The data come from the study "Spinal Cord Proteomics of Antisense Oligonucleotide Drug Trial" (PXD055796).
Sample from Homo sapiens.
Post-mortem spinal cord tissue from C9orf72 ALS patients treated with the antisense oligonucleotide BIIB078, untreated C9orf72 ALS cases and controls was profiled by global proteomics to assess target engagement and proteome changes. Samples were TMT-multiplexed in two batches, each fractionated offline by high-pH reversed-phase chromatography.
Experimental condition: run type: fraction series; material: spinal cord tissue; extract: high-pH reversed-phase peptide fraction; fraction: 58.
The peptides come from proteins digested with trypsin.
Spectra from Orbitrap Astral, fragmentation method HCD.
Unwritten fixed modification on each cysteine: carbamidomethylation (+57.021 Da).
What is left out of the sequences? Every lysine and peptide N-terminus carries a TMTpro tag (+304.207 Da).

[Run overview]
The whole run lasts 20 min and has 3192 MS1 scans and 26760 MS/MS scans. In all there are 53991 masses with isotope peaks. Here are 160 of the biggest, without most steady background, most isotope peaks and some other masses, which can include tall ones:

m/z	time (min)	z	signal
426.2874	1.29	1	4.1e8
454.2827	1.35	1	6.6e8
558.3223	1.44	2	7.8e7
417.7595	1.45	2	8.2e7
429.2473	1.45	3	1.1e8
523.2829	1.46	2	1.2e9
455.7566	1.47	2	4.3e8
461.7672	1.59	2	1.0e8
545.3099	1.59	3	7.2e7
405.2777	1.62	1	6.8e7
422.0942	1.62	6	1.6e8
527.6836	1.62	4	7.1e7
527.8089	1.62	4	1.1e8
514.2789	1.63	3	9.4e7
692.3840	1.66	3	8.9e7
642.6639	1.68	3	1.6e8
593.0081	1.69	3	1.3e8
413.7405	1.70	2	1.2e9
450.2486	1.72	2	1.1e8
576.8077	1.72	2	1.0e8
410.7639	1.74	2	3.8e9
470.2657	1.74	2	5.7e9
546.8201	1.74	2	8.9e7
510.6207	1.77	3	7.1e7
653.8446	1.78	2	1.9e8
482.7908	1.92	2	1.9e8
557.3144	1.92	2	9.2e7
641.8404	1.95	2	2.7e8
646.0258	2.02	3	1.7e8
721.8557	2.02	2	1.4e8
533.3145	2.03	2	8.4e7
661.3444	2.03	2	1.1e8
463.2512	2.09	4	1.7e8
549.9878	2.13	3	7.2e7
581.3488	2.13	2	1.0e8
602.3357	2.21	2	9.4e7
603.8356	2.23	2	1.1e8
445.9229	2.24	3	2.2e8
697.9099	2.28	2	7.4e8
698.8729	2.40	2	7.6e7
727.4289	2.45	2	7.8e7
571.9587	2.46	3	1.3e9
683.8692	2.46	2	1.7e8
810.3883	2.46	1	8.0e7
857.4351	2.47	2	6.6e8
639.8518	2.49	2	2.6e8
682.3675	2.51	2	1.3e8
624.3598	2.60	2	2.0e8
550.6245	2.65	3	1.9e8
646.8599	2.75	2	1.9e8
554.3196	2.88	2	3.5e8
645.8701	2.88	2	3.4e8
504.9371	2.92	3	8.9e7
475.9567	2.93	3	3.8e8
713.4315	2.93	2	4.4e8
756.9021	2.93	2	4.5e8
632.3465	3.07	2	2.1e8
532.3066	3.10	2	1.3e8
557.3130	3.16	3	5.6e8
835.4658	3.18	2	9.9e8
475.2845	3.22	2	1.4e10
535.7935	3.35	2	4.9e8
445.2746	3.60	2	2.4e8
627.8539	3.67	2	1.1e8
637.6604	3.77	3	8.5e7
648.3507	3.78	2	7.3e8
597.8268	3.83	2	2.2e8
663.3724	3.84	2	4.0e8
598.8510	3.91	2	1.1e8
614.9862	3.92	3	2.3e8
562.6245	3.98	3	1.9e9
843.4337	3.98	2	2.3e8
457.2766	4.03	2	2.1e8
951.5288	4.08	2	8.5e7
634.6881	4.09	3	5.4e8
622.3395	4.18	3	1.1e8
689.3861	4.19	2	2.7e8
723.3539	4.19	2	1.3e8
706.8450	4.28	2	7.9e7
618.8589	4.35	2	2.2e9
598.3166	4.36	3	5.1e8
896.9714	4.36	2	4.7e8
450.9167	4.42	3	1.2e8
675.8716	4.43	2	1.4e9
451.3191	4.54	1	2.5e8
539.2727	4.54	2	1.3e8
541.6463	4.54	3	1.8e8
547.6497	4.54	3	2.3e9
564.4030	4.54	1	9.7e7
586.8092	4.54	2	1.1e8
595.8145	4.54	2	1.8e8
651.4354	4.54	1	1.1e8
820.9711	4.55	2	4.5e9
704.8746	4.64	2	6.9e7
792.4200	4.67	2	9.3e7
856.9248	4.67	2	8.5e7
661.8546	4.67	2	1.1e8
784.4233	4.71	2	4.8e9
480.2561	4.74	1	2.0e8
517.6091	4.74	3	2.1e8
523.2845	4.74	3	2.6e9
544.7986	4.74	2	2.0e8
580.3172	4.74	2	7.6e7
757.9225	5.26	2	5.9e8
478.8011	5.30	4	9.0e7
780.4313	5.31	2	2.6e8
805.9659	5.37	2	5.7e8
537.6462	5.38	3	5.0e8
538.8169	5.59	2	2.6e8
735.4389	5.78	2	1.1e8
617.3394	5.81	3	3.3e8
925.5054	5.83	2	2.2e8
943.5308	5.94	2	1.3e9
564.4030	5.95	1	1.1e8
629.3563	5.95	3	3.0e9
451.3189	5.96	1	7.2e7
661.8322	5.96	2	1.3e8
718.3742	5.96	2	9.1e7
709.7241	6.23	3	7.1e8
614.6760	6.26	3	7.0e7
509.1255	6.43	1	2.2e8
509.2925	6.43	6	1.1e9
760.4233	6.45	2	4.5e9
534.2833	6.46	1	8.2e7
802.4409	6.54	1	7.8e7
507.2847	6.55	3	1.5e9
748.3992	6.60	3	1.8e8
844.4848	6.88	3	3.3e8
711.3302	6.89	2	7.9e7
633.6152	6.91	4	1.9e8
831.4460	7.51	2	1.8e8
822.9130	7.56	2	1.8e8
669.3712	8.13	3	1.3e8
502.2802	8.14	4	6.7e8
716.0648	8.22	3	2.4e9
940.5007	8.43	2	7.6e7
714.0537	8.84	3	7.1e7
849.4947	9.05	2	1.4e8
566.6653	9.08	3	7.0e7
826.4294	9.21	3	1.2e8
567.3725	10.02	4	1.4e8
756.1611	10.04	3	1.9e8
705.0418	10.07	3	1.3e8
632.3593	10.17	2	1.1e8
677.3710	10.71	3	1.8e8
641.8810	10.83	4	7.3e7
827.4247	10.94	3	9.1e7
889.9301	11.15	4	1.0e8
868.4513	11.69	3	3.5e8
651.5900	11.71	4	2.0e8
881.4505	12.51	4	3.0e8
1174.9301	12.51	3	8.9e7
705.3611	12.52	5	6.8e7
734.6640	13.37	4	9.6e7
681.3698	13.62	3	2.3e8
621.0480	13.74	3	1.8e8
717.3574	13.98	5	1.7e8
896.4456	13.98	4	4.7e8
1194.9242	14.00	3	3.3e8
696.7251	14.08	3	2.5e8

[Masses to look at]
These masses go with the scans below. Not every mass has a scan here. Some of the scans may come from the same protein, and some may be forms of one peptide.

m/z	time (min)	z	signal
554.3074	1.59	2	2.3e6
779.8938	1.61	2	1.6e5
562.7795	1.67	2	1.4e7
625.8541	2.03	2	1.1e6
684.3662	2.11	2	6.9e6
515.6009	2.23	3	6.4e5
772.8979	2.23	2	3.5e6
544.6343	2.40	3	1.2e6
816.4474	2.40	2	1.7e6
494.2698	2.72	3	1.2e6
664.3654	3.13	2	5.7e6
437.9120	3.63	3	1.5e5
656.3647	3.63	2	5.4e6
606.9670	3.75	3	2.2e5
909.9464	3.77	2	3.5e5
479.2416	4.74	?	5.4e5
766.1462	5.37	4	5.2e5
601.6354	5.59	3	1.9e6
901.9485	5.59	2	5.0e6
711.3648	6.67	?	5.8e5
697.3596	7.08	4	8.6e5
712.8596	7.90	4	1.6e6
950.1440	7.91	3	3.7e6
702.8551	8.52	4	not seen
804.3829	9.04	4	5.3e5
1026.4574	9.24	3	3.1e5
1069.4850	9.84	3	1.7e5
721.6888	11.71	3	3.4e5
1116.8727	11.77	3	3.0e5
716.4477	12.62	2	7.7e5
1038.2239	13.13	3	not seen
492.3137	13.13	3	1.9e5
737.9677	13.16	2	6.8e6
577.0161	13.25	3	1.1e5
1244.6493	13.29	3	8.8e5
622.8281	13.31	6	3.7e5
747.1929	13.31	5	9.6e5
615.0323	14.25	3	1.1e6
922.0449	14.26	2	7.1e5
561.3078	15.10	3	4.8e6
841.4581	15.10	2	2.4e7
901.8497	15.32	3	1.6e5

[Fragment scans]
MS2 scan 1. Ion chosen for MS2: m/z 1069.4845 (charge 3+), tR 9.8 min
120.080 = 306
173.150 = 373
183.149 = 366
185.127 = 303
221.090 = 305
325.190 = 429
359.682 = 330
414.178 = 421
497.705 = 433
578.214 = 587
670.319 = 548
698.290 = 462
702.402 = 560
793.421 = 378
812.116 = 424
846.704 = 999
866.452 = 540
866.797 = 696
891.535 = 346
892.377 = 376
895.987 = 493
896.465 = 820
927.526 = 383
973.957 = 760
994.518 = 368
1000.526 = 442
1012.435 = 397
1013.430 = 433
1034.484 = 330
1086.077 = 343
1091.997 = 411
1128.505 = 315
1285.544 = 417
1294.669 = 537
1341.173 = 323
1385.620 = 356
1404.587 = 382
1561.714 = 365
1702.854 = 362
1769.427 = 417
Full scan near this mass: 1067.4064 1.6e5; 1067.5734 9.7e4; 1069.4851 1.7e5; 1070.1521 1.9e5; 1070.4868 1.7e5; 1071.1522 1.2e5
Proposed peptides:
* ESESCDCLQGFQLTHSLGGGTGSGM[Oxidation]GTL, 60%
Interpreted peaks:
b6	1012.44
b8 +CL	1285.54
b24^2	1385.62
y11-H2O	892.38
immonium F	120.08
b6 M+1	1013.43

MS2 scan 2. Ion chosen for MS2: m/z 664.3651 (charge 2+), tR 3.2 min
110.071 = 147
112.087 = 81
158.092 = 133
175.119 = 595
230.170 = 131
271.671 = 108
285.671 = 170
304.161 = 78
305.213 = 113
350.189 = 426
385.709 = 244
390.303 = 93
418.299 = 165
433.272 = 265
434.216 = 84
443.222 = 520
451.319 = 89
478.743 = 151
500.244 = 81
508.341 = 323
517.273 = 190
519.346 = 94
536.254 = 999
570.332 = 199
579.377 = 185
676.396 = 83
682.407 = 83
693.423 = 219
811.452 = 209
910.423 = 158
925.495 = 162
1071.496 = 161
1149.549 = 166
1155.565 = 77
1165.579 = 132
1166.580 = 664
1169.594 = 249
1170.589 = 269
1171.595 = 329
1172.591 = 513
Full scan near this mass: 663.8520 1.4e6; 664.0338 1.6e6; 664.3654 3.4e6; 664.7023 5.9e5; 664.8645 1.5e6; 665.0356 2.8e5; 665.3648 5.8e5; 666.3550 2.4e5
Proposed peptides:
* LTYENVER, 99%
Interpreted peaks:
y1 +R	175.12
y2 +E	304.16
y4 +NV	517.27
y7 +TYE	910.42
b1 +L	418.30
b2 +T	519.35
b3 +Y	682.41
b4 +E	811.45
b5 +N	925.50
y1-NH3	158.09
y4-NH3	500.24
a1	390.30
immonium R-NH3	112.09
intact tag	305.21

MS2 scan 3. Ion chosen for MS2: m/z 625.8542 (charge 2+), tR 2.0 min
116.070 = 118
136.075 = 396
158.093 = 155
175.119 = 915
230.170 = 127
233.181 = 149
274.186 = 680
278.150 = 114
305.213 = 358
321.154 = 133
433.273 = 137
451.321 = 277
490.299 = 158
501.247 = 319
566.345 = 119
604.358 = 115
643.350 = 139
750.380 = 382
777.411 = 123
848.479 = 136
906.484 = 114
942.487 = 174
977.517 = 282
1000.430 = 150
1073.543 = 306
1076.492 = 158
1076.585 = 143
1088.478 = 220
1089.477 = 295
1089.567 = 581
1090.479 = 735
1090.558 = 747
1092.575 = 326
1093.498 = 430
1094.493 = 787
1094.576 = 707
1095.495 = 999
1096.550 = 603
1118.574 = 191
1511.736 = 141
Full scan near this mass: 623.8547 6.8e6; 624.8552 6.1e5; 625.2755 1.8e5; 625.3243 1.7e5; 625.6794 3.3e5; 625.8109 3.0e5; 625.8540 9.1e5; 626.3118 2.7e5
Proposed peptides:
* GAGTGLSEVR, 99%
Interpreted peaks:
y1 +R	175.12
y2 +V	274.19
b2 +GA	433.27
b3 +G	490.30
b7	848.48
b8 +E	977.52
b9 +V	1076.59
y1-NH3	158.09
y6-NH3	643.35
intact tag	305.21

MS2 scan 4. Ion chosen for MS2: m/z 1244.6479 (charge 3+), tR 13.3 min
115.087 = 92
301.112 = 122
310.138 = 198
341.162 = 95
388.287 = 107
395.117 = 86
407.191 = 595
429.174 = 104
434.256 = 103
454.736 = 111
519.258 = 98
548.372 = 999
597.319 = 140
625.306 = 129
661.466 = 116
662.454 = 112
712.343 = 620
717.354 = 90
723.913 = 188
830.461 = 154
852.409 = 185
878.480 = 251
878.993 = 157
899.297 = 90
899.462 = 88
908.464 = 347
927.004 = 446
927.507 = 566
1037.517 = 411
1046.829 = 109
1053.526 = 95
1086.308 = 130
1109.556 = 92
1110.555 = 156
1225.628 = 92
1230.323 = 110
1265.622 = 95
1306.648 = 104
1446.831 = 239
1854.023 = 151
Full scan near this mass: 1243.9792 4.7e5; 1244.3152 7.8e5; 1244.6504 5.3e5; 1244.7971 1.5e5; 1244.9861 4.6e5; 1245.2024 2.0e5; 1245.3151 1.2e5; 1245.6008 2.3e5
Proposed peptides:
* EYDPVEARQ[Deamidated]GQDAIPPPDPGEQIFNLPK as its M+2 isotope, 45%
* EYDPVEARQGQ[Deamidated]DAIPPPDPGEQIFNLPK as its M+2 isotope, 40%
Interpreted peaks (top candidate):
y2 +PK	548.37
y3 +L	661.47
y10	1446.83
y10^2	723.91
y13^2 +PPD	878.48
y14^2 +P	927.00
b1 +E	434.26
b2 +Y	597.32
b3 +D	712.34
b5 +PV	908.46
b6 +E	1037.52
b10-NH3^2	717.35
int. GQD	301.11
int. PPD	310.14
int. PPPD	407.19
y14^2 M+1	927.51

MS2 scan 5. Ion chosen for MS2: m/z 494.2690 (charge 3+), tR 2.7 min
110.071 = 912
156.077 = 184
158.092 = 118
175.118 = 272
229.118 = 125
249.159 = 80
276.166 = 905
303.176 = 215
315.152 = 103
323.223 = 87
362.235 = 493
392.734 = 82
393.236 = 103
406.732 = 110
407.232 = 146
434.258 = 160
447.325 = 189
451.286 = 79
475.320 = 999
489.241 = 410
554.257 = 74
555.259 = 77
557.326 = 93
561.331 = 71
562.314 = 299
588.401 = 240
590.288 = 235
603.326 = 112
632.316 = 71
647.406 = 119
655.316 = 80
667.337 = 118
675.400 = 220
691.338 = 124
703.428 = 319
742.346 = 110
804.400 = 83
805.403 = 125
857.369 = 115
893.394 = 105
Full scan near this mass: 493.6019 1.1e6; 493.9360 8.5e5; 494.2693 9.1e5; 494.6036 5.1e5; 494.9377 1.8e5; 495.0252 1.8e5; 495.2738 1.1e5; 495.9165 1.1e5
Proposed peptides:
* GIIDSTTGEQR, 99%
Interpreted peaks:
y1 +R	175.12
y2 +Q	303.18
y4 +GE	489.24
y5 +T	590.29
y6 +T	691.34
y8 +DS	893.39
b1 +G	362.24
b2 +I	475.32
b3 +I	588.40
b4 +D	703.43
y1-NH3	158.09
a2	447.33
int. ID	229.12

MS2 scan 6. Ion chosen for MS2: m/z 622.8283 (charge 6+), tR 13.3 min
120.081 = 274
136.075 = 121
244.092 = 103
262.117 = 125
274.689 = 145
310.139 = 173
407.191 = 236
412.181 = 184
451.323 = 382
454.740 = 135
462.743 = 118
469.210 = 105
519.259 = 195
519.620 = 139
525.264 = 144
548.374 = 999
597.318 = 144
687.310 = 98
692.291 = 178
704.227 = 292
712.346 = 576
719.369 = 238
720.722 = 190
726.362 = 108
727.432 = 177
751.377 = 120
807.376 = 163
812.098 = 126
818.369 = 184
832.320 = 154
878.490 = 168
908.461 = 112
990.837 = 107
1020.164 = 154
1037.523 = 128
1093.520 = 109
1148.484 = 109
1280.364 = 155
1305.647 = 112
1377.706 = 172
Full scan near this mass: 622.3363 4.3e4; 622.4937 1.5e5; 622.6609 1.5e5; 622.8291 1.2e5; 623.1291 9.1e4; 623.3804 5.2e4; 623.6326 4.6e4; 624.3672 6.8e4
Proposed peptides:
* EYDPVEARQ[Deamidated]GQDAIPPPDPGEQIFNLPK as its M+2 isotope, 30%
* EYDPVEARQGQ[Deamidated]DAIPPPDPGEQIFNLPK as its M+2 isotope, 30%
* EYDPVEARQGQDAIPPPDPGEQIFN[Deamidated]LPK as its M+2 isotope, 15%
* EYDPVEARQGQDAIPPPDPGEQ[Deamidated]IFNLPK as its M+2 isotope, 10%
Interpreted peaks (top candidate):
y1 +K	451.32
y2 +P	548.37
y2^2	274.69
y13^2	878.49
b2 +EY	597.32
b3 +D	712.35
b5 +PV	908.46
b6 +E	1037.52
int. PPD	310.14
int. PPPD	407.19
int. PGEQ	412.18
int. PGEQI	525.26
immonium F	120.08
immonium Y	136.08

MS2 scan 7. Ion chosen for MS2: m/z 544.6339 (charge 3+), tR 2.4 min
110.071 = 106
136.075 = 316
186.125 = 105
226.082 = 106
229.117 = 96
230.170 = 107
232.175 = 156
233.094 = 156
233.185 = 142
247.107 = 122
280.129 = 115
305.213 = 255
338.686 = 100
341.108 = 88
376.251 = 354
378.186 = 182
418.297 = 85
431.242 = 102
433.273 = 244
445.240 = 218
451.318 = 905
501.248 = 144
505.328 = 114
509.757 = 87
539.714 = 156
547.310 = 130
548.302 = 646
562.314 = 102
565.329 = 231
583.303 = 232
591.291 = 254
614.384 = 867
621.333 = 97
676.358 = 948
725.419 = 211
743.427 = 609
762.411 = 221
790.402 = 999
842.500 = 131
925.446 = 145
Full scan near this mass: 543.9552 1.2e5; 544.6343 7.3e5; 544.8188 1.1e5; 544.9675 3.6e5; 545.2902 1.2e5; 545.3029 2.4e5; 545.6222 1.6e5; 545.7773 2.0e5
Proposed peptides:
* AGDQNVEYK, 99%
Interpreted peaks:
y1 +K	451.32
y2 +Y	614.38
y3 +E	743.43
y4 +V	842.50
b1 +A	376.25
b2 +G	433.27
b3 +D	548.30
b4 +Q	676.36
b5 +N	790.40
y3-H2O	725.42
a5	762.41
int. VE	229.12
immonium Y	136.08
intact tag	305.21

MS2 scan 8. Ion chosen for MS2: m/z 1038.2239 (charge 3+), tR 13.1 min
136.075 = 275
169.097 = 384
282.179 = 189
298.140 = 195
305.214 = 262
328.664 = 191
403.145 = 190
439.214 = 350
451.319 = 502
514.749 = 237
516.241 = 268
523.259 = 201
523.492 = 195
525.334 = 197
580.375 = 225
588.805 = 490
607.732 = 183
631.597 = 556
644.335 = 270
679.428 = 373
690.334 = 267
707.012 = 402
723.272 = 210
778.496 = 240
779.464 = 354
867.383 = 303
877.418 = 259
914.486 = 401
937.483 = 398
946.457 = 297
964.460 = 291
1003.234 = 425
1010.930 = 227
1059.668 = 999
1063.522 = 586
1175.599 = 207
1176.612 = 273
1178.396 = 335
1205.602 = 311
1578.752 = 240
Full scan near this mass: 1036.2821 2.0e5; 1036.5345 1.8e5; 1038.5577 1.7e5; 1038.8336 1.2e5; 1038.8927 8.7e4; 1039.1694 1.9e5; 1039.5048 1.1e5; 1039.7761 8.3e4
Proposed peptides:
* EEENASVIDSAELQAYPALVVEK, 90%
Interpreted peaks:
y1 +K	451.32
y3 +VE	679.43
y4 +V	778.50
y7 +PAL	1059.67
b5	877.42
b6 +S	964.46
b7 +V	1063.52
b8 +I	1176.61
b12	1578.75
int. PAL	282.18
int. DSAE	403.15
immonium Y	136.08
intact tag	305.21

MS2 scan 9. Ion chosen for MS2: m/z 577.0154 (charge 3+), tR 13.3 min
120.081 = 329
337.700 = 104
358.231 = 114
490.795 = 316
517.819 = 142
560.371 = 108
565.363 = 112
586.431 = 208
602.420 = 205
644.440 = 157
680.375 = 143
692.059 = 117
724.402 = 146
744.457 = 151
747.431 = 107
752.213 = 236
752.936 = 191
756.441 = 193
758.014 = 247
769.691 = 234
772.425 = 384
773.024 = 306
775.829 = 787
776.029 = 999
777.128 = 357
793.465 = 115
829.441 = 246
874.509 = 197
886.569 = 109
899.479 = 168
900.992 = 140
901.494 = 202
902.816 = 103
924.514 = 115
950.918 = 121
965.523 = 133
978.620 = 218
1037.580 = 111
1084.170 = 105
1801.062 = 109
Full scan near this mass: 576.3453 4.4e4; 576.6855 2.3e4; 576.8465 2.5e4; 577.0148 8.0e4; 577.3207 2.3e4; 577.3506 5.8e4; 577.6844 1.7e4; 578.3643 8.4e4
Proposed peptides:
* ILAIGNFMNK, 45%
Interpreted peaks:
y2 +NK	565.36
b3 +ILA	602.42
b6 +IGN	886.57
immonium F	120.08

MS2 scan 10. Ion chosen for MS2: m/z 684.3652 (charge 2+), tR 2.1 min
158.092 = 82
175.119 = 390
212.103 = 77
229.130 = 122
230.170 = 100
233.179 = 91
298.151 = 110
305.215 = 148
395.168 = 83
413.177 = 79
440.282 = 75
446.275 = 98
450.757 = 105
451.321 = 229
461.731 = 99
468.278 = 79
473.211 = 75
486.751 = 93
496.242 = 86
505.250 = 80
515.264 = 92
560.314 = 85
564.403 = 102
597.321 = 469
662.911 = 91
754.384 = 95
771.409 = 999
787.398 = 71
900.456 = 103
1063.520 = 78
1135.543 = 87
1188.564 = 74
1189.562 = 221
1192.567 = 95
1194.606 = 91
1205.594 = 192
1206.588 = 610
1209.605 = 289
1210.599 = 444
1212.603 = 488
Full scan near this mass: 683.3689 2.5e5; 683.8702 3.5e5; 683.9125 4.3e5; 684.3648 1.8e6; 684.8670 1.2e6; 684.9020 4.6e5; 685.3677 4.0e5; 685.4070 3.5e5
Proposed peptides:
* YEPNNSLAR, 99%
Interpreted peaks:
y1 +R	175.12
y4 +SLA	446.28
y5 +N	560.31
y7 +PN	771.41
y8 +E	900.46
b1 +Y	468.28
b2 +E	597.32
y1-NH3	158.09
y2-NH3	229.13
y7-NH3	754.38
a1	440.28
int. PNNS	413.18
intact tag	305.22

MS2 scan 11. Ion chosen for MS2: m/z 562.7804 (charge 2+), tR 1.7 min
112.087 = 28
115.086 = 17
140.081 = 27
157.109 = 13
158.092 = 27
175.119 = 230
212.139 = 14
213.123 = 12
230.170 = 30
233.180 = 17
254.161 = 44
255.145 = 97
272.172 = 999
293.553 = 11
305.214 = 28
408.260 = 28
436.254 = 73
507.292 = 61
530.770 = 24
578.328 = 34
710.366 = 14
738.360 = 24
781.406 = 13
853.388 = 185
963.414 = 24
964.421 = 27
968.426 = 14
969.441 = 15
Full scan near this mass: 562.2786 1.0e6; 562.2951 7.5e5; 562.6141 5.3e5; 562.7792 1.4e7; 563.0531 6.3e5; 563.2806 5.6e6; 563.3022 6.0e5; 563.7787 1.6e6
Proposed peptides:
* MAACDPR, 99%
Interpreted peaks:
y1 +R	175.12
y2 +P	272.17
b1 +M	436.25
b2 +A	507.29
b3 +A	578.33
b4 +C	738.36
b5 +D	853.39
y1-H2O	157.11
y1-NH3	158.09
y2-H2O	254.16
y2-NH3	255.15
a1	408.26
a4	710.37
immonium R-NH3	112.09
intact tag	305.21

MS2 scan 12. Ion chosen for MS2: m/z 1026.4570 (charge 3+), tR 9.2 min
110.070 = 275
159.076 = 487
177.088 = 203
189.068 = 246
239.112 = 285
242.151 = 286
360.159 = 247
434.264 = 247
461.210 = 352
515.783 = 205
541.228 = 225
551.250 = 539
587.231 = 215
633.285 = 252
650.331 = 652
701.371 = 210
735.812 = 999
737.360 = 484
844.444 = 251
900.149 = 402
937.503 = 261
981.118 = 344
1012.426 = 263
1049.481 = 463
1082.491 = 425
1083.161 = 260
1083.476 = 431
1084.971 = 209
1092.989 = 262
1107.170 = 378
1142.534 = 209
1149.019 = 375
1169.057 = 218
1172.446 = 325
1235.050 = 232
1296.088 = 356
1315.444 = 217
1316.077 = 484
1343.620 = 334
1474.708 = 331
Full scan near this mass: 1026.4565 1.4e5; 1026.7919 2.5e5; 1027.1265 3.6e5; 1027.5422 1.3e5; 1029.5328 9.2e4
Proposed peptides:
* ESESCDCLQGFQLTHSLGGGTGSGMGT, 90%
Interpreted peaks:
y2 +GT	177.09
b1 +E	434.26
b3 +SE	650.33
b4 +S	737.36
b6 +CD	1012.43
b7 +C	1172.45
b17^2	1149.02
y2-H2O	159.08
y22-NH3^2	1082.49
b16-H2O^2	1083.48
int. QGFQ	461.21
immonium H	110.07

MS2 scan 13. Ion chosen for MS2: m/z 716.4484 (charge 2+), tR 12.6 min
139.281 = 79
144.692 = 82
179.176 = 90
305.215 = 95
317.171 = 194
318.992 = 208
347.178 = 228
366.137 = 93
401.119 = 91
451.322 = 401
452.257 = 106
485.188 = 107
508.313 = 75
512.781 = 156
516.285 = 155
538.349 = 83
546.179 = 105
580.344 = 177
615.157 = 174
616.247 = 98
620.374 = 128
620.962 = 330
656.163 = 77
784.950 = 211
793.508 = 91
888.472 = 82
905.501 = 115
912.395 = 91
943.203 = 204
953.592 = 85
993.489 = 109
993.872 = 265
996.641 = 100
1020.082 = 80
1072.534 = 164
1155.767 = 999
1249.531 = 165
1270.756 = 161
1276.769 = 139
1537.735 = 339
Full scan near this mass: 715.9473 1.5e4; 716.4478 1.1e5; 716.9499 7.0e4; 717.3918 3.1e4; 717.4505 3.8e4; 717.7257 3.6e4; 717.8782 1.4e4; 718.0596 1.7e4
Proposed peptides:
* MLATLFK, 90%
Interpreted peaks:
y1 +K	451.32
y6	996.64
b3 +MLA	620.37
intact tag	305.22

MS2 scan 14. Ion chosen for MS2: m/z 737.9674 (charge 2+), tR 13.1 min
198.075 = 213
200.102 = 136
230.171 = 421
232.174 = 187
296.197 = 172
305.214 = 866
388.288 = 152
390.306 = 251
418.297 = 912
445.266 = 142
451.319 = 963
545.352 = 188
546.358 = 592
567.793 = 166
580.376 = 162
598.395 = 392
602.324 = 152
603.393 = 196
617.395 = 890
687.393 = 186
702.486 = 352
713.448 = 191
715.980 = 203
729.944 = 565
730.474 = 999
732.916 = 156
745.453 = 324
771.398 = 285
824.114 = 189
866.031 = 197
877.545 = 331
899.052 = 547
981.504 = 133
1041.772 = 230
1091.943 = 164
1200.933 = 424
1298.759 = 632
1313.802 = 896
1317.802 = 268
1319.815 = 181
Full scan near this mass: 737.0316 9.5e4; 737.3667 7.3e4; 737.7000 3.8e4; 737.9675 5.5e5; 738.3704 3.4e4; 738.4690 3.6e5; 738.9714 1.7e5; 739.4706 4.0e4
Proposed peptides:
* LQALFFK, 99%
Interpreted peaks:
y1 +K	451.32
y2 +F	598.40
y3 +F	745.45
b1 +L	418.30
b2 +Q	546.36
b3 +A	617.40
b4 +L	730.47
b5 +F	877.55
y2-H2O	580.38
b4-NH3	713.45
a1	390.31
a4	702.49
int. QA	200.10
intact tag	305.21

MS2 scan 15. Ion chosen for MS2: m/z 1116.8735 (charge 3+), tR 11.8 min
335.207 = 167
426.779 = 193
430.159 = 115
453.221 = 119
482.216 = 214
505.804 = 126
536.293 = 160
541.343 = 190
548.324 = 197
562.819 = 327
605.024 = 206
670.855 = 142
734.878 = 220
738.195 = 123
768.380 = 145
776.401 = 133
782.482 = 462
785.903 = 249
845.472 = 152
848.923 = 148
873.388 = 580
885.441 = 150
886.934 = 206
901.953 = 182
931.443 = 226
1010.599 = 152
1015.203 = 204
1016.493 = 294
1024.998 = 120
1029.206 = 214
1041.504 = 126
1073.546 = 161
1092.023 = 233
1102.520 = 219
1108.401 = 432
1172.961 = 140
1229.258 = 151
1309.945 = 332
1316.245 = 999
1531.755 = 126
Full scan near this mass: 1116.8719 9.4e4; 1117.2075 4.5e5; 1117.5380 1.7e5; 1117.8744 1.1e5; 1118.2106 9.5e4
Proposed peptides:
* VHQLVENTDETYSIDNEALYDICFR, 90%
Interpreted peaks:
y3 +CFR	482.22
y6 +YDI	873.39
b2 +VH	541.34
b3^2 +Q	335.21
b4 +L	782.48
b6 +VE	1010.60
b6^2	505.80
b7^2 +N	562.82
b9^2 +TD	670.86
b11^2 +ET	785.90
b15^2	1025.00
y15-H2O^2	931.44
b13-H2O^2	901.95
b15-NH3^2	1016.49

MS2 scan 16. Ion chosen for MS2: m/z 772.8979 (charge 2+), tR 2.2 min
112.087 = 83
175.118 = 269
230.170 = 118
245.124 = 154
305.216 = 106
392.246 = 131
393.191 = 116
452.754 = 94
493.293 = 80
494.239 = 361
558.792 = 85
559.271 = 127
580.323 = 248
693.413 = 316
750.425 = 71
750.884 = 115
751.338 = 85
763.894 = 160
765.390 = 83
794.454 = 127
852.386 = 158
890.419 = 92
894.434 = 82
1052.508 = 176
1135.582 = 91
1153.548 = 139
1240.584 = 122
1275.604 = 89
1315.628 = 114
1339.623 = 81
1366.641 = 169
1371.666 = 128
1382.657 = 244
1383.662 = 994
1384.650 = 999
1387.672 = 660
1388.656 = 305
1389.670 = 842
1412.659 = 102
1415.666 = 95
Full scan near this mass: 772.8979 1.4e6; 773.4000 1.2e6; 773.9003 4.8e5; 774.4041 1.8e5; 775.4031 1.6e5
Proposed peptides:
* STSITQETMSR, 99%
Interpreted peaks:
y1 +R	175.12
y3 +MS	393.19
y4 +T	494.24
y6 +QE	751.34
y7 +T	852.39
y9 +SI	1052.51
y10 +T	1153.55
b1 +S	392.25
b2 +T	493.29
b3 +S	580.32
b4 +I	693.41
b5 +T	794.45
y2-NH3	245.12
b8-NH3	1135.58
precursor-H2O^2	763.89
immonium R-NH3	112.09
intact tag	305.22

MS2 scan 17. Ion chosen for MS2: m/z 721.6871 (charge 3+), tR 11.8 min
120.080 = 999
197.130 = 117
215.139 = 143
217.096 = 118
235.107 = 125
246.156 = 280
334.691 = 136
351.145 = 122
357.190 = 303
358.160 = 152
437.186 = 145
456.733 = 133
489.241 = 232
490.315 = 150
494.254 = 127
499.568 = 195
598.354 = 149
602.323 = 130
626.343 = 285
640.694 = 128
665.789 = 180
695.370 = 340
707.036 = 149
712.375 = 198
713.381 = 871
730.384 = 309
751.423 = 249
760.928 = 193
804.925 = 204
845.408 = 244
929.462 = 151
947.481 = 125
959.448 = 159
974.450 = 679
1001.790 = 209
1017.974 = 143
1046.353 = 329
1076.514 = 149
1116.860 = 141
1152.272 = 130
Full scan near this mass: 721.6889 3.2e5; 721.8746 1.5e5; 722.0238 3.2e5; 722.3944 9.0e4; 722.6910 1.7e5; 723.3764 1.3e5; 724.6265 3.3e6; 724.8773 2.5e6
Proposed peptides:
* SSFSFSELEDQLNEAR, 99%
Interpreted peaks:
y2 +AR	246.16
y4 +NE	489.24
y5 +L	602.32
y6 +Q	730.38
y7 +D	845.41
y8 +E	974.45
b3 +SSF	626.34
b4 +S	713.38
b6 +FS	947.48
b7 +E	1076.51
y3-H2O	357.19
y6-H2O	712.38
b4-H2O	695.37
b6-H2O	929.46
a3	598.35
int. SF-H2O	217.10
int. SF	235.11
int. LED	358.16
immonium F	120.08

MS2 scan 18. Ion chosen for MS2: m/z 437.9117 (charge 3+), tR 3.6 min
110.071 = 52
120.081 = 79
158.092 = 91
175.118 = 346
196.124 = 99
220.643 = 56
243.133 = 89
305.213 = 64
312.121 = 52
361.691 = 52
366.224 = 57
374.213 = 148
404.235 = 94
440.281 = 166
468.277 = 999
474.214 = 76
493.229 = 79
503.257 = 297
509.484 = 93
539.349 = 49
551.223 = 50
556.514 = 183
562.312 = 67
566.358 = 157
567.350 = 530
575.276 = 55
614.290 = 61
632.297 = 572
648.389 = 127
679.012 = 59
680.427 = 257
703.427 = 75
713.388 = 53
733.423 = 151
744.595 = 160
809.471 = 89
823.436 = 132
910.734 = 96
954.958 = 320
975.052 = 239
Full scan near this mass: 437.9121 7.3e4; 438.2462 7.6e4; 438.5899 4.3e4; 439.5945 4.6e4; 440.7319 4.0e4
Proposed peptides:
* YVLEEAQR, 99%
Interpreted peaks:
y1 +R	175.12
y3 +AQ	374.21
y4 +E	503.26
y5 +E	632.30
b1 +Y	468.28
b2 +V	567.35
b3 +L	680.43
b4 +E	809.47
y1-NH3	158.09
y5-H2O	614.29
a1	440.28
a2	539.35
int. LE	243.13
intact tag	305.21

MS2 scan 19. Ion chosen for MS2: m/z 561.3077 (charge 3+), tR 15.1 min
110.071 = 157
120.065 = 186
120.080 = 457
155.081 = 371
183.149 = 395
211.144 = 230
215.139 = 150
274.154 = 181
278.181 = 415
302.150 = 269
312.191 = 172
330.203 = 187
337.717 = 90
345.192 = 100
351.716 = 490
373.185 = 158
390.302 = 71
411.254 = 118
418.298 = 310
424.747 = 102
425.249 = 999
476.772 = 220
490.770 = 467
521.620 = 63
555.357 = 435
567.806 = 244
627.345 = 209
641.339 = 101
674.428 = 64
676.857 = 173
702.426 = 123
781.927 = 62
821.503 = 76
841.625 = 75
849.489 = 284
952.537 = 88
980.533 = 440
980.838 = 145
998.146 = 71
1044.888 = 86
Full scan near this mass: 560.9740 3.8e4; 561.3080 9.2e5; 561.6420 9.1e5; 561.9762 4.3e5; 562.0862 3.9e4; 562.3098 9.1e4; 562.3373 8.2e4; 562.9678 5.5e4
Proposed peptides:
* LHFFMPGFAPLT, 99%
Interpreted peaks:
y1 +T	120.07
y3 +PL	330.20
b1 +L	418.30
b2 +H	555.36
b2^2	278.18
b3 +F	702.43
b3^2	351.72
b4 +F	849.49
b4^2	425.25
b5 +M	980.53
b5^2	490.77
b7^2 +PG	567.81
b8^2 +F	641.34
b9^2 +A	676.86
b11^2 +PL	781.93
y2-H2O	215.14
y3-H2O	312.19
a1	390.30
a3	674.43
a5	952.54
int. PG	155.08
int. PL-CO	183.15
int. PL	211.14
int. PGF	302.15
int. PGFA	373.19
immonium H	110.07
immonium F	120.08

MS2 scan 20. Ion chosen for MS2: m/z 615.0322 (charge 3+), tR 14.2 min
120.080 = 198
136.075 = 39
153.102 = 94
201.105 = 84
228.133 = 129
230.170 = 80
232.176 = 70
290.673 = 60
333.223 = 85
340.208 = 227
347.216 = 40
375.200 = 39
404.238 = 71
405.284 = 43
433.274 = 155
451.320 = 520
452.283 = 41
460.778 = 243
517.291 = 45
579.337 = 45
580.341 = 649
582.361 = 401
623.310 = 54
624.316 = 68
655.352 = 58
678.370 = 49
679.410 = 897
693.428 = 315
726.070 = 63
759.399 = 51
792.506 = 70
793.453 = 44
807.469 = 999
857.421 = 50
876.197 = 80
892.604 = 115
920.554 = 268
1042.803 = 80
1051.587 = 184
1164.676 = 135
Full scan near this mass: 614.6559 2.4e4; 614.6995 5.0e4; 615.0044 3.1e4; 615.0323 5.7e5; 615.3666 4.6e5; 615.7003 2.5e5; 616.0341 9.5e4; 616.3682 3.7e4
Proposed peptides:
* QFINLMLPMK, 99%
Interpreted peaks:
y1 +K	451.32
y2 +M	582.36
y3 +P	679.41
y3^2	340.21
y4 +L	792.51
b1 +Q	433.27
b2 +F	580.34
b3 +I	693.43
b4 +N	807.47
b5 +L	920.55
b6 +M	1051.59
b7 +L	1164.68
a1	405.28
int. IN	228.13
int. FIN	375.20
immonium F	120.08

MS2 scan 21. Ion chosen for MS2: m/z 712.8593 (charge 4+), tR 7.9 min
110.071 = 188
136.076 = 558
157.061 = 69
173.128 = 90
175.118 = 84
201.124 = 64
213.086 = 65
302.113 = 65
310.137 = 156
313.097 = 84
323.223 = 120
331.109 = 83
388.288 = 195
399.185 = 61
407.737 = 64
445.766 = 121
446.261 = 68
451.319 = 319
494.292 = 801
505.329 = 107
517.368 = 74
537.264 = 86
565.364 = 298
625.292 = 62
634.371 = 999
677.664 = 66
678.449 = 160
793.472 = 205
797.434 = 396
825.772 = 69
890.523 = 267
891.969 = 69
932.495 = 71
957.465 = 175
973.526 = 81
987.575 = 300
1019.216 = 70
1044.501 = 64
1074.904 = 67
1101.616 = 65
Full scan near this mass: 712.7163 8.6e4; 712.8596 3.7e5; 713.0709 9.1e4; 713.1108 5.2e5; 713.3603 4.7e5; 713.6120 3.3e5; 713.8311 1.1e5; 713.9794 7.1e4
Proposed peptides:
* SLEYCSTASIDSENPPDLNK, 99%
Interpreted peaks:
y1 +K	451.32
y2 +N	565.36
y3 +L	678.45
y4 +D	793.47
y5 +P	890.52
y5^2	445.77
y6 +P	987.58
y6^2	494.29
y7 +N	1101.62
b2 +SL	505.33
b3 +E	634.37
b4 +Y	797.43
b5 +C	957.47
b6 +S	1044.50
int. SI-CO	173.13
int. SI	201.12
int. PD	213.09
int. PPD	310.14
int. PPDLN	537.26
immonium Y	136.08

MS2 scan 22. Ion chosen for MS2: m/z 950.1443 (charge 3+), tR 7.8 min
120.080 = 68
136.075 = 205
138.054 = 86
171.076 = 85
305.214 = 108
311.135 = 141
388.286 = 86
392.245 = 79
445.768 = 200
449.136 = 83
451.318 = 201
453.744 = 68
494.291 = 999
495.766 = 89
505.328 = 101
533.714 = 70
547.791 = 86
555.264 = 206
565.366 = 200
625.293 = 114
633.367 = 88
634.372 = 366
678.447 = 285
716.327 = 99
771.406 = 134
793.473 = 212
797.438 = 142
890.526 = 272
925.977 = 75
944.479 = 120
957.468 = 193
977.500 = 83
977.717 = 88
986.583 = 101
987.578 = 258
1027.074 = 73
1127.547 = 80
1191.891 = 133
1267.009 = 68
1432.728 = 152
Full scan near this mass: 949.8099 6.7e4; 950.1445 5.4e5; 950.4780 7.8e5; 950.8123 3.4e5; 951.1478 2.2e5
Same neutral mass as scan 21, in a different charge state and at about the same time. Shared peaks include that scan's y1, y2, y3, y4, y5, y5^2, y6 and y6^2.
Proposed peptides:
* SLEYCSTASIDSENPPDLNK, 99%
Interpreted peaks:
y1 +K	451.32
y2 +N	565.37
y3 +L	678.45
y4 +D	793.47
y5 +P	890.53
y5^2	445.77
y6 +P	987.58
y6^2	494.29
y10	1432.73
b1 +S	392.25
b2 +L	505.33
b3 +E	634.37
b4 +Y	797.44
b5 +C	957.47
b7-H2O	1127.55
precursor-NH3^3	944.48
immonium Y	136.08
intact tag	305.21

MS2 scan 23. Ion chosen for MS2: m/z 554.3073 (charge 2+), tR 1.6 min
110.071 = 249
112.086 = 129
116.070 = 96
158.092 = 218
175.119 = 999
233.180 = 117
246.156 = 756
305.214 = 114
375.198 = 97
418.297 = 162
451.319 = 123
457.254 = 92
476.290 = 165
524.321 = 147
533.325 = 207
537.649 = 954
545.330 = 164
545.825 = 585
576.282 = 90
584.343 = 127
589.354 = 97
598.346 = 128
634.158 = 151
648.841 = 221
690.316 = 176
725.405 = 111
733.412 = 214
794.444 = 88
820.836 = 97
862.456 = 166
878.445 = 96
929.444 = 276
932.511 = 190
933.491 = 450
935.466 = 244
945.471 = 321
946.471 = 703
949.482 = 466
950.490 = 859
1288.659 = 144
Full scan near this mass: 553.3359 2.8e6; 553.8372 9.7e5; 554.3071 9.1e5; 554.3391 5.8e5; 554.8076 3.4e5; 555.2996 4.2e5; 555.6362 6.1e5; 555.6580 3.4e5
Proposed peptides:
* LNSNEAR, 95%
Interpreted peaks:
y1 +R	175.12
y2 +A	246.16
y3 +E	375.20
y6 +NSN	690.32
b1 +L	418.30
b4 +NSN	733.41
b5 +E	862.46
b6 +A	933.49
y1-NH3	158.09
immonium R-NH3	112.09
intact tag	305.21

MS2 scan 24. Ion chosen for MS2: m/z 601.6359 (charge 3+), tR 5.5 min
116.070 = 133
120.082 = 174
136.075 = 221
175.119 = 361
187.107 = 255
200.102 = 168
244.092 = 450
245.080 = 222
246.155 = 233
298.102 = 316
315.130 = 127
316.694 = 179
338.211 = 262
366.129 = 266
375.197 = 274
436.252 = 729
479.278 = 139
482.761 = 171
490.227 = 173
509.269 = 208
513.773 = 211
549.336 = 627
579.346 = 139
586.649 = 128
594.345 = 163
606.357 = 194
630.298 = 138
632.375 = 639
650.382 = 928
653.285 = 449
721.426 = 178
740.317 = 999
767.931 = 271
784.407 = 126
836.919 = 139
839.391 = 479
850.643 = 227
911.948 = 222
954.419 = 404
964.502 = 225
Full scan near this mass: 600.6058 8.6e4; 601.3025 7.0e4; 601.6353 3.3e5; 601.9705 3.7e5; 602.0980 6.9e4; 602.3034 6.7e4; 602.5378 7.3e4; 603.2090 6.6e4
Proposed peptides:
* MLTAQDVSYDEAR, 99%
Interpreted peaks:
y1 +R	175.12
y2 +A	246.16
y3 +E	375.20
y4 +D	490.23
y5 +Y	653.29
y6 +S	740.32
y7 +V	839.39
y8 +D	954.42
b1 +M	436.25
b2 +L	549.34
b3 +T	650.38
b4 +A	721.43
b6 +QD	964.50
b3-H2O	632.38
int. VS	187.11
int. AQ	200.10
int. QD	244.09
int. AQD	315.13
int. SYD	366.13
immonium Y	136.08

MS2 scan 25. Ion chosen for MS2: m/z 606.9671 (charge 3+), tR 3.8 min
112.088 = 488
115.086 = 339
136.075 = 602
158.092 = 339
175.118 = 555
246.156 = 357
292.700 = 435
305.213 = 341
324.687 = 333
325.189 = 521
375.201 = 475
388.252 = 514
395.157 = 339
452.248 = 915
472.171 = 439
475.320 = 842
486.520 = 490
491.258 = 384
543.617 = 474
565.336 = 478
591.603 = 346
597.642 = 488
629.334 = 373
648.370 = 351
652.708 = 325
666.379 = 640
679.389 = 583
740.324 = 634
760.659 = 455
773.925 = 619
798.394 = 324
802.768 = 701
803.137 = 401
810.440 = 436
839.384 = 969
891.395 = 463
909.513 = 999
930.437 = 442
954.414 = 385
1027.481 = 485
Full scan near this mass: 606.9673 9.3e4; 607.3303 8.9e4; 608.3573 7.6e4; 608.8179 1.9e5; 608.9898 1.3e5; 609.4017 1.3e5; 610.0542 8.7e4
Against scan 24, this peptide measures about 15.99 Da heavier. Shared peaks include scan 24's y1, y2, y3, y6, y7 and y8. Moved by the same mass: that scan's b1 to 452.25, b2 to 565.34, b3 to 666.38.
Proposed peptides:
* M[Oxidation]LTAQDVSYDEAR, 99%
Interpreted peaks:
y1 +R	175.12
y2 +A	246.16
y3 +E	375.20
y6 +SYD	740.32
y7 +V	839.38
y8 +D	954.41
b1 +M[Oxidation]	452.25
b2 +L	565.34
b3 +T	666.38
y1-NH3	158.09
b3-H2O	648.37
immonium R-NH3	112.09
immonium Y	136.08
intact tag	305.21

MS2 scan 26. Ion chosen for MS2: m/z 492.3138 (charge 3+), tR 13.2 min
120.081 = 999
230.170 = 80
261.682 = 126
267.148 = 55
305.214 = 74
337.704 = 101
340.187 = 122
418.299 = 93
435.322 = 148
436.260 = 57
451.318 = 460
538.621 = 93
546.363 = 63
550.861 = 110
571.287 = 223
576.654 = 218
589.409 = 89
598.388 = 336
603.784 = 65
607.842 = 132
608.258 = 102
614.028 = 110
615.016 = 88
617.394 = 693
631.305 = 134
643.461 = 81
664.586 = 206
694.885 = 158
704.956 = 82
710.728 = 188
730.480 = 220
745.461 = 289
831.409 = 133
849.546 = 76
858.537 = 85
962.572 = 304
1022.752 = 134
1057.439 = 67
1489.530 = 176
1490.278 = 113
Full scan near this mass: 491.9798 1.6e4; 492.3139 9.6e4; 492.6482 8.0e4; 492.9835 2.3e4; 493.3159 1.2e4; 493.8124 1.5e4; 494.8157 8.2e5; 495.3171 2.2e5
Same neutral mass as scan 14, in a different charge state and at about the same time. The peaks in common include scan 14's b1, b2, b3, b4, y1, y2 and y3.
Proposed peptides:
* LQALFFK, 99%
Interpreted peaks:
y1 +K	451.32
y2 +F	598.39
y3 +F	745.46
y4 +L	858.54
b1 +L	418.30
b2 +Q	546.36
b3 +A	617.39
b4 +L	730.48
a3	589.41
immonium F	120.08
intact tag	305.21

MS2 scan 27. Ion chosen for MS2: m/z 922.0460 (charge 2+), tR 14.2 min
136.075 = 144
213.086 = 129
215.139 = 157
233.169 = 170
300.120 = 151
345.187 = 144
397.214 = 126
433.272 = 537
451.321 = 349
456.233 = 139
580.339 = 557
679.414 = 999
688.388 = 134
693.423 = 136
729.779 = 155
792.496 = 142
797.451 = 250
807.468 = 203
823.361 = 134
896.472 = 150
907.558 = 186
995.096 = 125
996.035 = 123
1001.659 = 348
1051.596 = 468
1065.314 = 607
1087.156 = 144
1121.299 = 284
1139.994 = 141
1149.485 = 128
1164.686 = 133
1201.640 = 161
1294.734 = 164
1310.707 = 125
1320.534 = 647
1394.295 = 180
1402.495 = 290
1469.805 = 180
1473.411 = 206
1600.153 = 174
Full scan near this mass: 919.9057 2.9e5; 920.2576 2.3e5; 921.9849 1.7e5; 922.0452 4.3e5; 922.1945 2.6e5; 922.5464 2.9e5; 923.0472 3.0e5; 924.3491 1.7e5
Same neutral mass as scan 20, in a different charge state and at about the same time. The peaks in common include that scan's b2, b3, b4, b6, b7, y1, y3 and y4.
Proposed peptides:
* QFINLMLPMK, 99%
Interpreted peaks:
y1 +K	451.32
y3 +PM	679.41
y4 +L	792.50
b1 +Q	433.27
b2 +F	580.34
b3 +I	693.42
b4 +N	807.47
b6 +LM	1051.60
b7 +L	1164.69

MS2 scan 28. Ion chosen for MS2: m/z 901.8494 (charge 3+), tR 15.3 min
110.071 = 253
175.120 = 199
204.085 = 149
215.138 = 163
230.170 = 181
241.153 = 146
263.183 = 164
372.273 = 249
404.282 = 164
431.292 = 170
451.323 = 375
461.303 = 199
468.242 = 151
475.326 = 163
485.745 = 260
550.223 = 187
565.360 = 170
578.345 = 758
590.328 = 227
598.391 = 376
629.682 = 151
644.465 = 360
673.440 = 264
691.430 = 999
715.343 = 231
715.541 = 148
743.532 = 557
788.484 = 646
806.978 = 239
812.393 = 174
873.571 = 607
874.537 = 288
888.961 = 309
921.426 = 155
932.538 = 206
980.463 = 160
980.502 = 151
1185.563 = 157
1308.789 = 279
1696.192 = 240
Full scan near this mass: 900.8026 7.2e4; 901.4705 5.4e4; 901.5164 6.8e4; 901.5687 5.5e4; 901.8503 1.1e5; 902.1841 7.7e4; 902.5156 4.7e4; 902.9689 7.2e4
Proposed peptides:
* IIIVPPIMFESHM[Oxidation]YIFK as its M+1 isotope, 45%
* IIIVPPIM[Oxidation]FESHMYIFK as its M+1 isotope, 25%
* IIIVP[Oxidation]PIMFESHMYIFK as its M+1 isotope, 5%
* IIIVPP[Oxidation]IMFESHMYIFK as its M+1 isotope, 5%
Too few site-determining ions to place the modification firmly.
Interpreted peaks (top candidate):
y1 +K	451.32
y2 +F	598.39
y4 +YI	874.54
y13^2	980.50
b3 +III	644.47
b4 +V	743.53
a4	715.54
int. PPIMFE	715.34
immonium H	110.07

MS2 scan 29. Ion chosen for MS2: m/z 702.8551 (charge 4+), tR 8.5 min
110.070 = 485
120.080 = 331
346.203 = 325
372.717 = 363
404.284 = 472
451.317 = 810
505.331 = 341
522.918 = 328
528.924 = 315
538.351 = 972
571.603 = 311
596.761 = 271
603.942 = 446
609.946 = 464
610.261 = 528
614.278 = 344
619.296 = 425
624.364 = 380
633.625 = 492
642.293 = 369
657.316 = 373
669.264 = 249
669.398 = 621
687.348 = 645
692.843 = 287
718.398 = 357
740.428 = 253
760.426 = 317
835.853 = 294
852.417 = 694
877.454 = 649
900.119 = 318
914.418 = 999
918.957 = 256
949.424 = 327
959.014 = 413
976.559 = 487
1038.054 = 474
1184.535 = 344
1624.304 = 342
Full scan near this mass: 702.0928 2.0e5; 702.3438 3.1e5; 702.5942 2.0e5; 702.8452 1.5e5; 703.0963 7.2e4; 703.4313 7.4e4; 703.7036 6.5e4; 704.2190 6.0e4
Proposed peptides:
* VTGEADVEFATHEDAVAAM[Oxidation]AK + a sodium ion in place of a proton (+21.982 Da) (site open), 40%
Interpreted peaks:
y1 +K	451.32
y3 +M[Oxidation]A	669.40
y4 +A	740.43
y10^2	692.84
y13^2 +FAT	852.42
b1 +V	404.28
b2 +T	505.33
b6	877.45
b14^2	914.42
immonium H	110.07
immonium F	120.08

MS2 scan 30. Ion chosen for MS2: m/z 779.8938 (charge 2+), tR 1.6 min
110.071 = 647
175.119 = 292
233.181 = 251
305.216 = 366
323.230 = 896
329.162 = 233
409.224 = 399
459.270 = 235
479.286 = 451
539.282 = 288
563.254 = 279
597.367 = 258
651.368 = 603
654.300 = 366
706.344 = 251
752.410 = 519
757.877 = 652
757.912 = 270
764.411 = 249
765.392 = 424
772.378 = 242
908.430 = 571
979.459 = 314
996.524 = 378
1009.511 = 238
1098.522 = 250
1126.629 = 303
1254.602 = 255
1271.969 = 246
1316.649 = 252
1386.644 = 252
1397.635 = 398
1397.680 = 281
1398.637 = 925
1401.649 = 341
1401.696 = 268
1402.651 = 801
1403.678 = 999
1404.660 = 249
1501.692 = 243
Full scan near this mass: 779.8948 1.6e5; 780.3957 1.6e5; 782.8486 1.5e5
Proposed peptides:
* SSTATTSCINGR, 99%
Interpreted peaks:
y1 +R	175.12
y4 +ING	459.27
y6 +SC	706.34
y8 +TT	908.43
y9 +A	979.46
b2 +SS	479.29
b4 +TA	651.37
b5 +T	752.41
y3-NH3	329.16
intact tag	305.22

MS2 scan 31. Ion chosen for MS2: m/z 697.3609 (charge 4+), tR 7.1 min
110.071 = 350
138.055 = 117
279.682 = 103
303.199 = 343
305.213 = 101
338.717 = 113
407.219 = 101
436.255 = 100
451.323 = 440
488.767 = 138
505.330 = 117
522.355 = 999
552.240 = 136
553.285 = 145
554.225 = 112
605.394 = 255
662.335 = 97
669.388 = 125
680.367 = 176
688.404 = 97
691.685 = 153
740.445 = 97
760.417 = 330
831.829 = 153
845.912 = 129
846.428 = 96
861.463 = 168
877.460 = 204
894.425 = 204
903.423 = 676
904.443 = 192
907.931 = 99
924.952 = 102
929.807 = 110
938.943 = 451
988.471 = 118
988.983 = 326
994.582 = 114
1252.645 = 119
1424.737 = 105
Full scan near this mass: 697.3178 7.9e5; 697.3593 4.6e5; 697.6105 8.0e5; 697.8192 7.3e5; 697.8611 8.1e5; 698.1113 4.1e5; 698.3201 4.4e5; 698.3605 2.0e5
Proposed peptides:
* VTGEADVEFATHEDAVAAM[Oxidation]AK, 65%
* VTGEADVEFATHEDAVAAMSK, 30%
The fragments do not clearly separate these candidates.
Interpreted peaks (top candidate):
y1 +K	451.32
y2 +A	522.36
y3 +M[Oxidation]	669.39
b2 +VT	505.33
b6	877.46
b9 +VEF	1252.65
b11 +AT	1424.74
b13^2 +HE	845.91
b14^2 +D	903.42
b15^2 +A	938.94
b16^2 +V	988.47
y3-CH4SO	605.39
b14-H2O^2	894.43
immonium H	110.07
intact tag	305.21

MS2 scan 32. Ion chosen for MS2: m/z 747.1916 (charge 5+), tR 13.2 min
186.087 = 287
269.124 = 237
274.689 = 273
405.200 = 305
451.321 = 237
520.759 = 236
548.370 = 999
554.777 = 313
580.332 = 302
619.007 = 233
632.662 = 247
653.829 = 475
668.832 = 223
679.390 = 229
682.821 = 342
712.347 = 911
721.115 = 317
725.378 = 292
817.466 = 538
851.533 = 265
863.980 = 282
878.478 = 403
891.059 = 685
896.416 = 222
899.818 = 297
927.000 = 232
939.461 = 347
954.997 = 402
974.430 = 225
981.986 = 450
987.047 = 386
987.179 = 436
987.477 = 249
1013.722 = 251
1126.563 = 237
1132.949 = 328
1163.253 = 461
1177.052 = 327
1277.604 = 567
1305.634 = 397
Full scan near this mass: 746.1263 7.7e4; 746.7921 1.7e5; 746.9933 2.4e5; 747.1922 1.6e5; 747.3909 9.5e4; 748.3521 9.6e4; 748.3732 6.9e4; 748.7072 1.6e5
Proposed peptides:
* EYDPVEARQGQ[Deamidated]DAIPPPDPGEQIFNLPK as its M+2 isotope, 40%
* EYDPVEARQ[Deamidated]GQDAIPPPDPGEQIFNLPK as its M+2 isotope, 15%
Interpreted peaks (top candidate):
y1 +K	451.32
y2 +P	548.37
y2^2	274.69
y13^2	878.48
y14^2 +P	927.00
b3 +EYD	712.35
b10^2	725.38
b14^2	939.46

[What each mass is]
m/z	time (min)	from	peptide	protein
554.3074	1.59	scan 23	LNSNEAR	PRKDC
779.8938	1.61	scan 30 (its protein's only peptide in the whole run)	SSTATTSCINGR	ELAPOR2 (rests on one peptide)
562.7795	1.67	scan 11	MAACDPR	TUBB2A (or a close relative)
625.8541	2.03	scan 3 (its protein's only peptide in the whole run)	GAGTGLSEVR	ERMP1 (rests on one peptide)
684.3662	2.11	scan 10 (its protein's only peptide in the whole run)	YEPNNSLAR	PLCB1 (rests on one peptide)
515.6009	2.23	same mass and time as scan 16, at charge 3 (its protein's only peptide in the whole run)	STSITQETMSR	MAPRE2 (rests on one peptide)
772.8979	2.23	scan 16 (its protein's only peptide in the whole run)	STSITQETMSR	MAPRE2 (rests on one peptide)
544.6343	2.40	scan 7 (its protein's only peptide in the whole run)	AGDQNVEYK	FHL1 (rests on one peptide)
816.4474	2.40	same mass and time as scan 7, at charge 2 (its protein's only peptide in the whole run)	AGDQNVEYK	FHL1 (rests on one peptide)
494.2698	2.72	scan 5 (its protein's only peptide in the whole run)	GIIDSTTGEQR	ATP2B3 (rests on one peptide)
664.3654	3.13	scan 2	LTYENVER	RAB11B (or a close relative)
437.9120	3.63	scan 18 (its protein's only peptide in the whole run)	YVLEEAQR	OSBPL8 (rests on one peptide)
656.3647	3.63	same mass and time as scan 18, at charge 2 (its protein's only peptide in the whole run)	YVLEEAQR	OSBPL8 (rests on one peptide)
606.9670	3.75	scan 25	M[Oxidation]LTAQDVSYDEAR	SPTBN2
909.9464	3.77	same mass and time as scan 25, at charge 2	M[Oxidation]LTAQDVSYDEAR	SPTBN2
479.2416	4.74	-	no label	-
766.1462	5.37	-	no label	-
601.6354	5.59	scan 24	MLTAQDVSYDEAR	SPTBN2
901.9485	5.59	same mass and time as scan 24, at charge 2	MLTAQDVSYDEAR	SPTBN2
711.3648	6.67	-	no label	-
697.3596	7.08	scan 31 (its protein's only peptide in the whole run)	VTGEADVEFATHEDAVAAM[Oxidation]AK (uncertain)	HNRNPH2, if the peptide is right (rests on one peptide)
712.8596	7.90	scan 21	SLEYCSTASIDSENPPDLNK	PRKDC
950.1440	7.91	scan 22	SLEYCSTASIDSENPPDLNK	PRKDC
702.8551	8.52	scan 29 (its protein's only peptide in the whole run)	VTGEADVEFATHEDAVAAM[Oxidation]AK plus a sodium ion in place of a proton (+21.982 Da), site not determined (only a guess)	HNRNPH2, if the peptide is right (rests on one peptide)
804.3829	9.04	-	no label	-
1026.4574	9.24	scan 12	ESESCDCLQGFQLTHSLGGGTGSGMGT	TUBB2A (or a close relative)
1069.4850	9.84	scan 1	ESESCDCLQGFQLTHSLGGGTGSGM[Oxidation]GTL (uncertain)	TUBB2A (or a close relative), if the peptide is right
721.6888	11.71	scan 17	SSFSFSELEDQLNEAR	DAAM2
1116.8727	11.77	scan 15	VHQLVENTDETYSIDNEALYDICFR	TUBB2A
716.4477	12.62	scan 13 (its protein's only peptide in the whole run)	MLATLFK	COPS4 (rests on one peptide)
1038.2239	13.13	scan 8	EEENASVIDSAELQAYPALVVEK	PRKDC
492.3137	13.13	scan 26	LQALFFK	DAAM2
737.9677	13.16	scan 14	LQALFFK	DAAM2
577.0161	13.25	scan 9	ILAIGNFMNK (only a guess)	DAAM2, if the peptide is right
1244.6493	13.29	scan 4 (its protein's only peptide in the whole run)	EYDPVEARQ[Deamidated]GQDAIPPPDPGEQIFNLPK as its M+2 isotope (uncertain)	MAPRE2 (rests on one peptide)
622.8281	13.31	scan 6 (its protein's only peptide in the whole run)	EYDPVEARQ[Deamidated]GQDAIPPPDPGEQIFNLPK as its M+2 isotope (uncertain)	MAPRE2 (rests on one peptide)
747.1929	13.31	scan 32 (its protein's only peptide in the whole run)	EYDPVEARQGQ[Deamidated]DAIPPPDPGEQIFNLPK as its M+2 isotope (only a guess)	MAPRE2, if the peptide is right (rests on one peptide)
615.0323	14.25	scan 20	QFINLMLPMK	PRKDC
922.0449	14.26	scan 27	QFINLMLPMK	PRKDC
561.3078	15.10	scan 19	LHFFMPGFAPLT	TUBB2A (or a close relative)
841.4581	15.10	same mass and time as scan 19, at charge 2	LHFFMPGFAPLT	TUBB2A (or a close relative)
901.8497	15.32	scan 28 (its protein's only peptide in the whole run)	IIIVPPIMFESHM[Oxidation]YIFK as its M+1 isotope (site uncertain)	UGT8 (rests on one peptide)

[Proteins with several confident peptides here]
- Scans 4, 6 and 16: 2 peptides of Microtubule-associated protein RP/EB family member 2 (MAPRE2, Q15555). These scans cover residues 50-60 and 166-193 of its 327 residues. Scan 32 may belong here too.
- Scans 8, 20, 21, 22, 23 and 27: 4 peptides of DNA-dependent protein kinase catalytic subunit (PRKDC, P78527). These scans cover residues 3010-3029, 3427-3449, 3456-3462 and 3966-3975 of its 4128 residues.
- Scans 11, 12, 15 and 19: 4 peptides of Tubulin beta-2A chain (TUBB2A, Q13885). These scans cover residues 123-149, 189-213, 263-274 and 300-306 of its 445 residues. 3 of the peptides could also come from a close relative. Scan 1 may belong here too.
- Scans 14, 17 and 26: 2 peptides of Disheveled-associated activator of morphogenesis 2 (DAAM2, Q86T65). These scans cover residues 759-765 and 920-935 of its 1068 residues. Scan 9 may belong here too.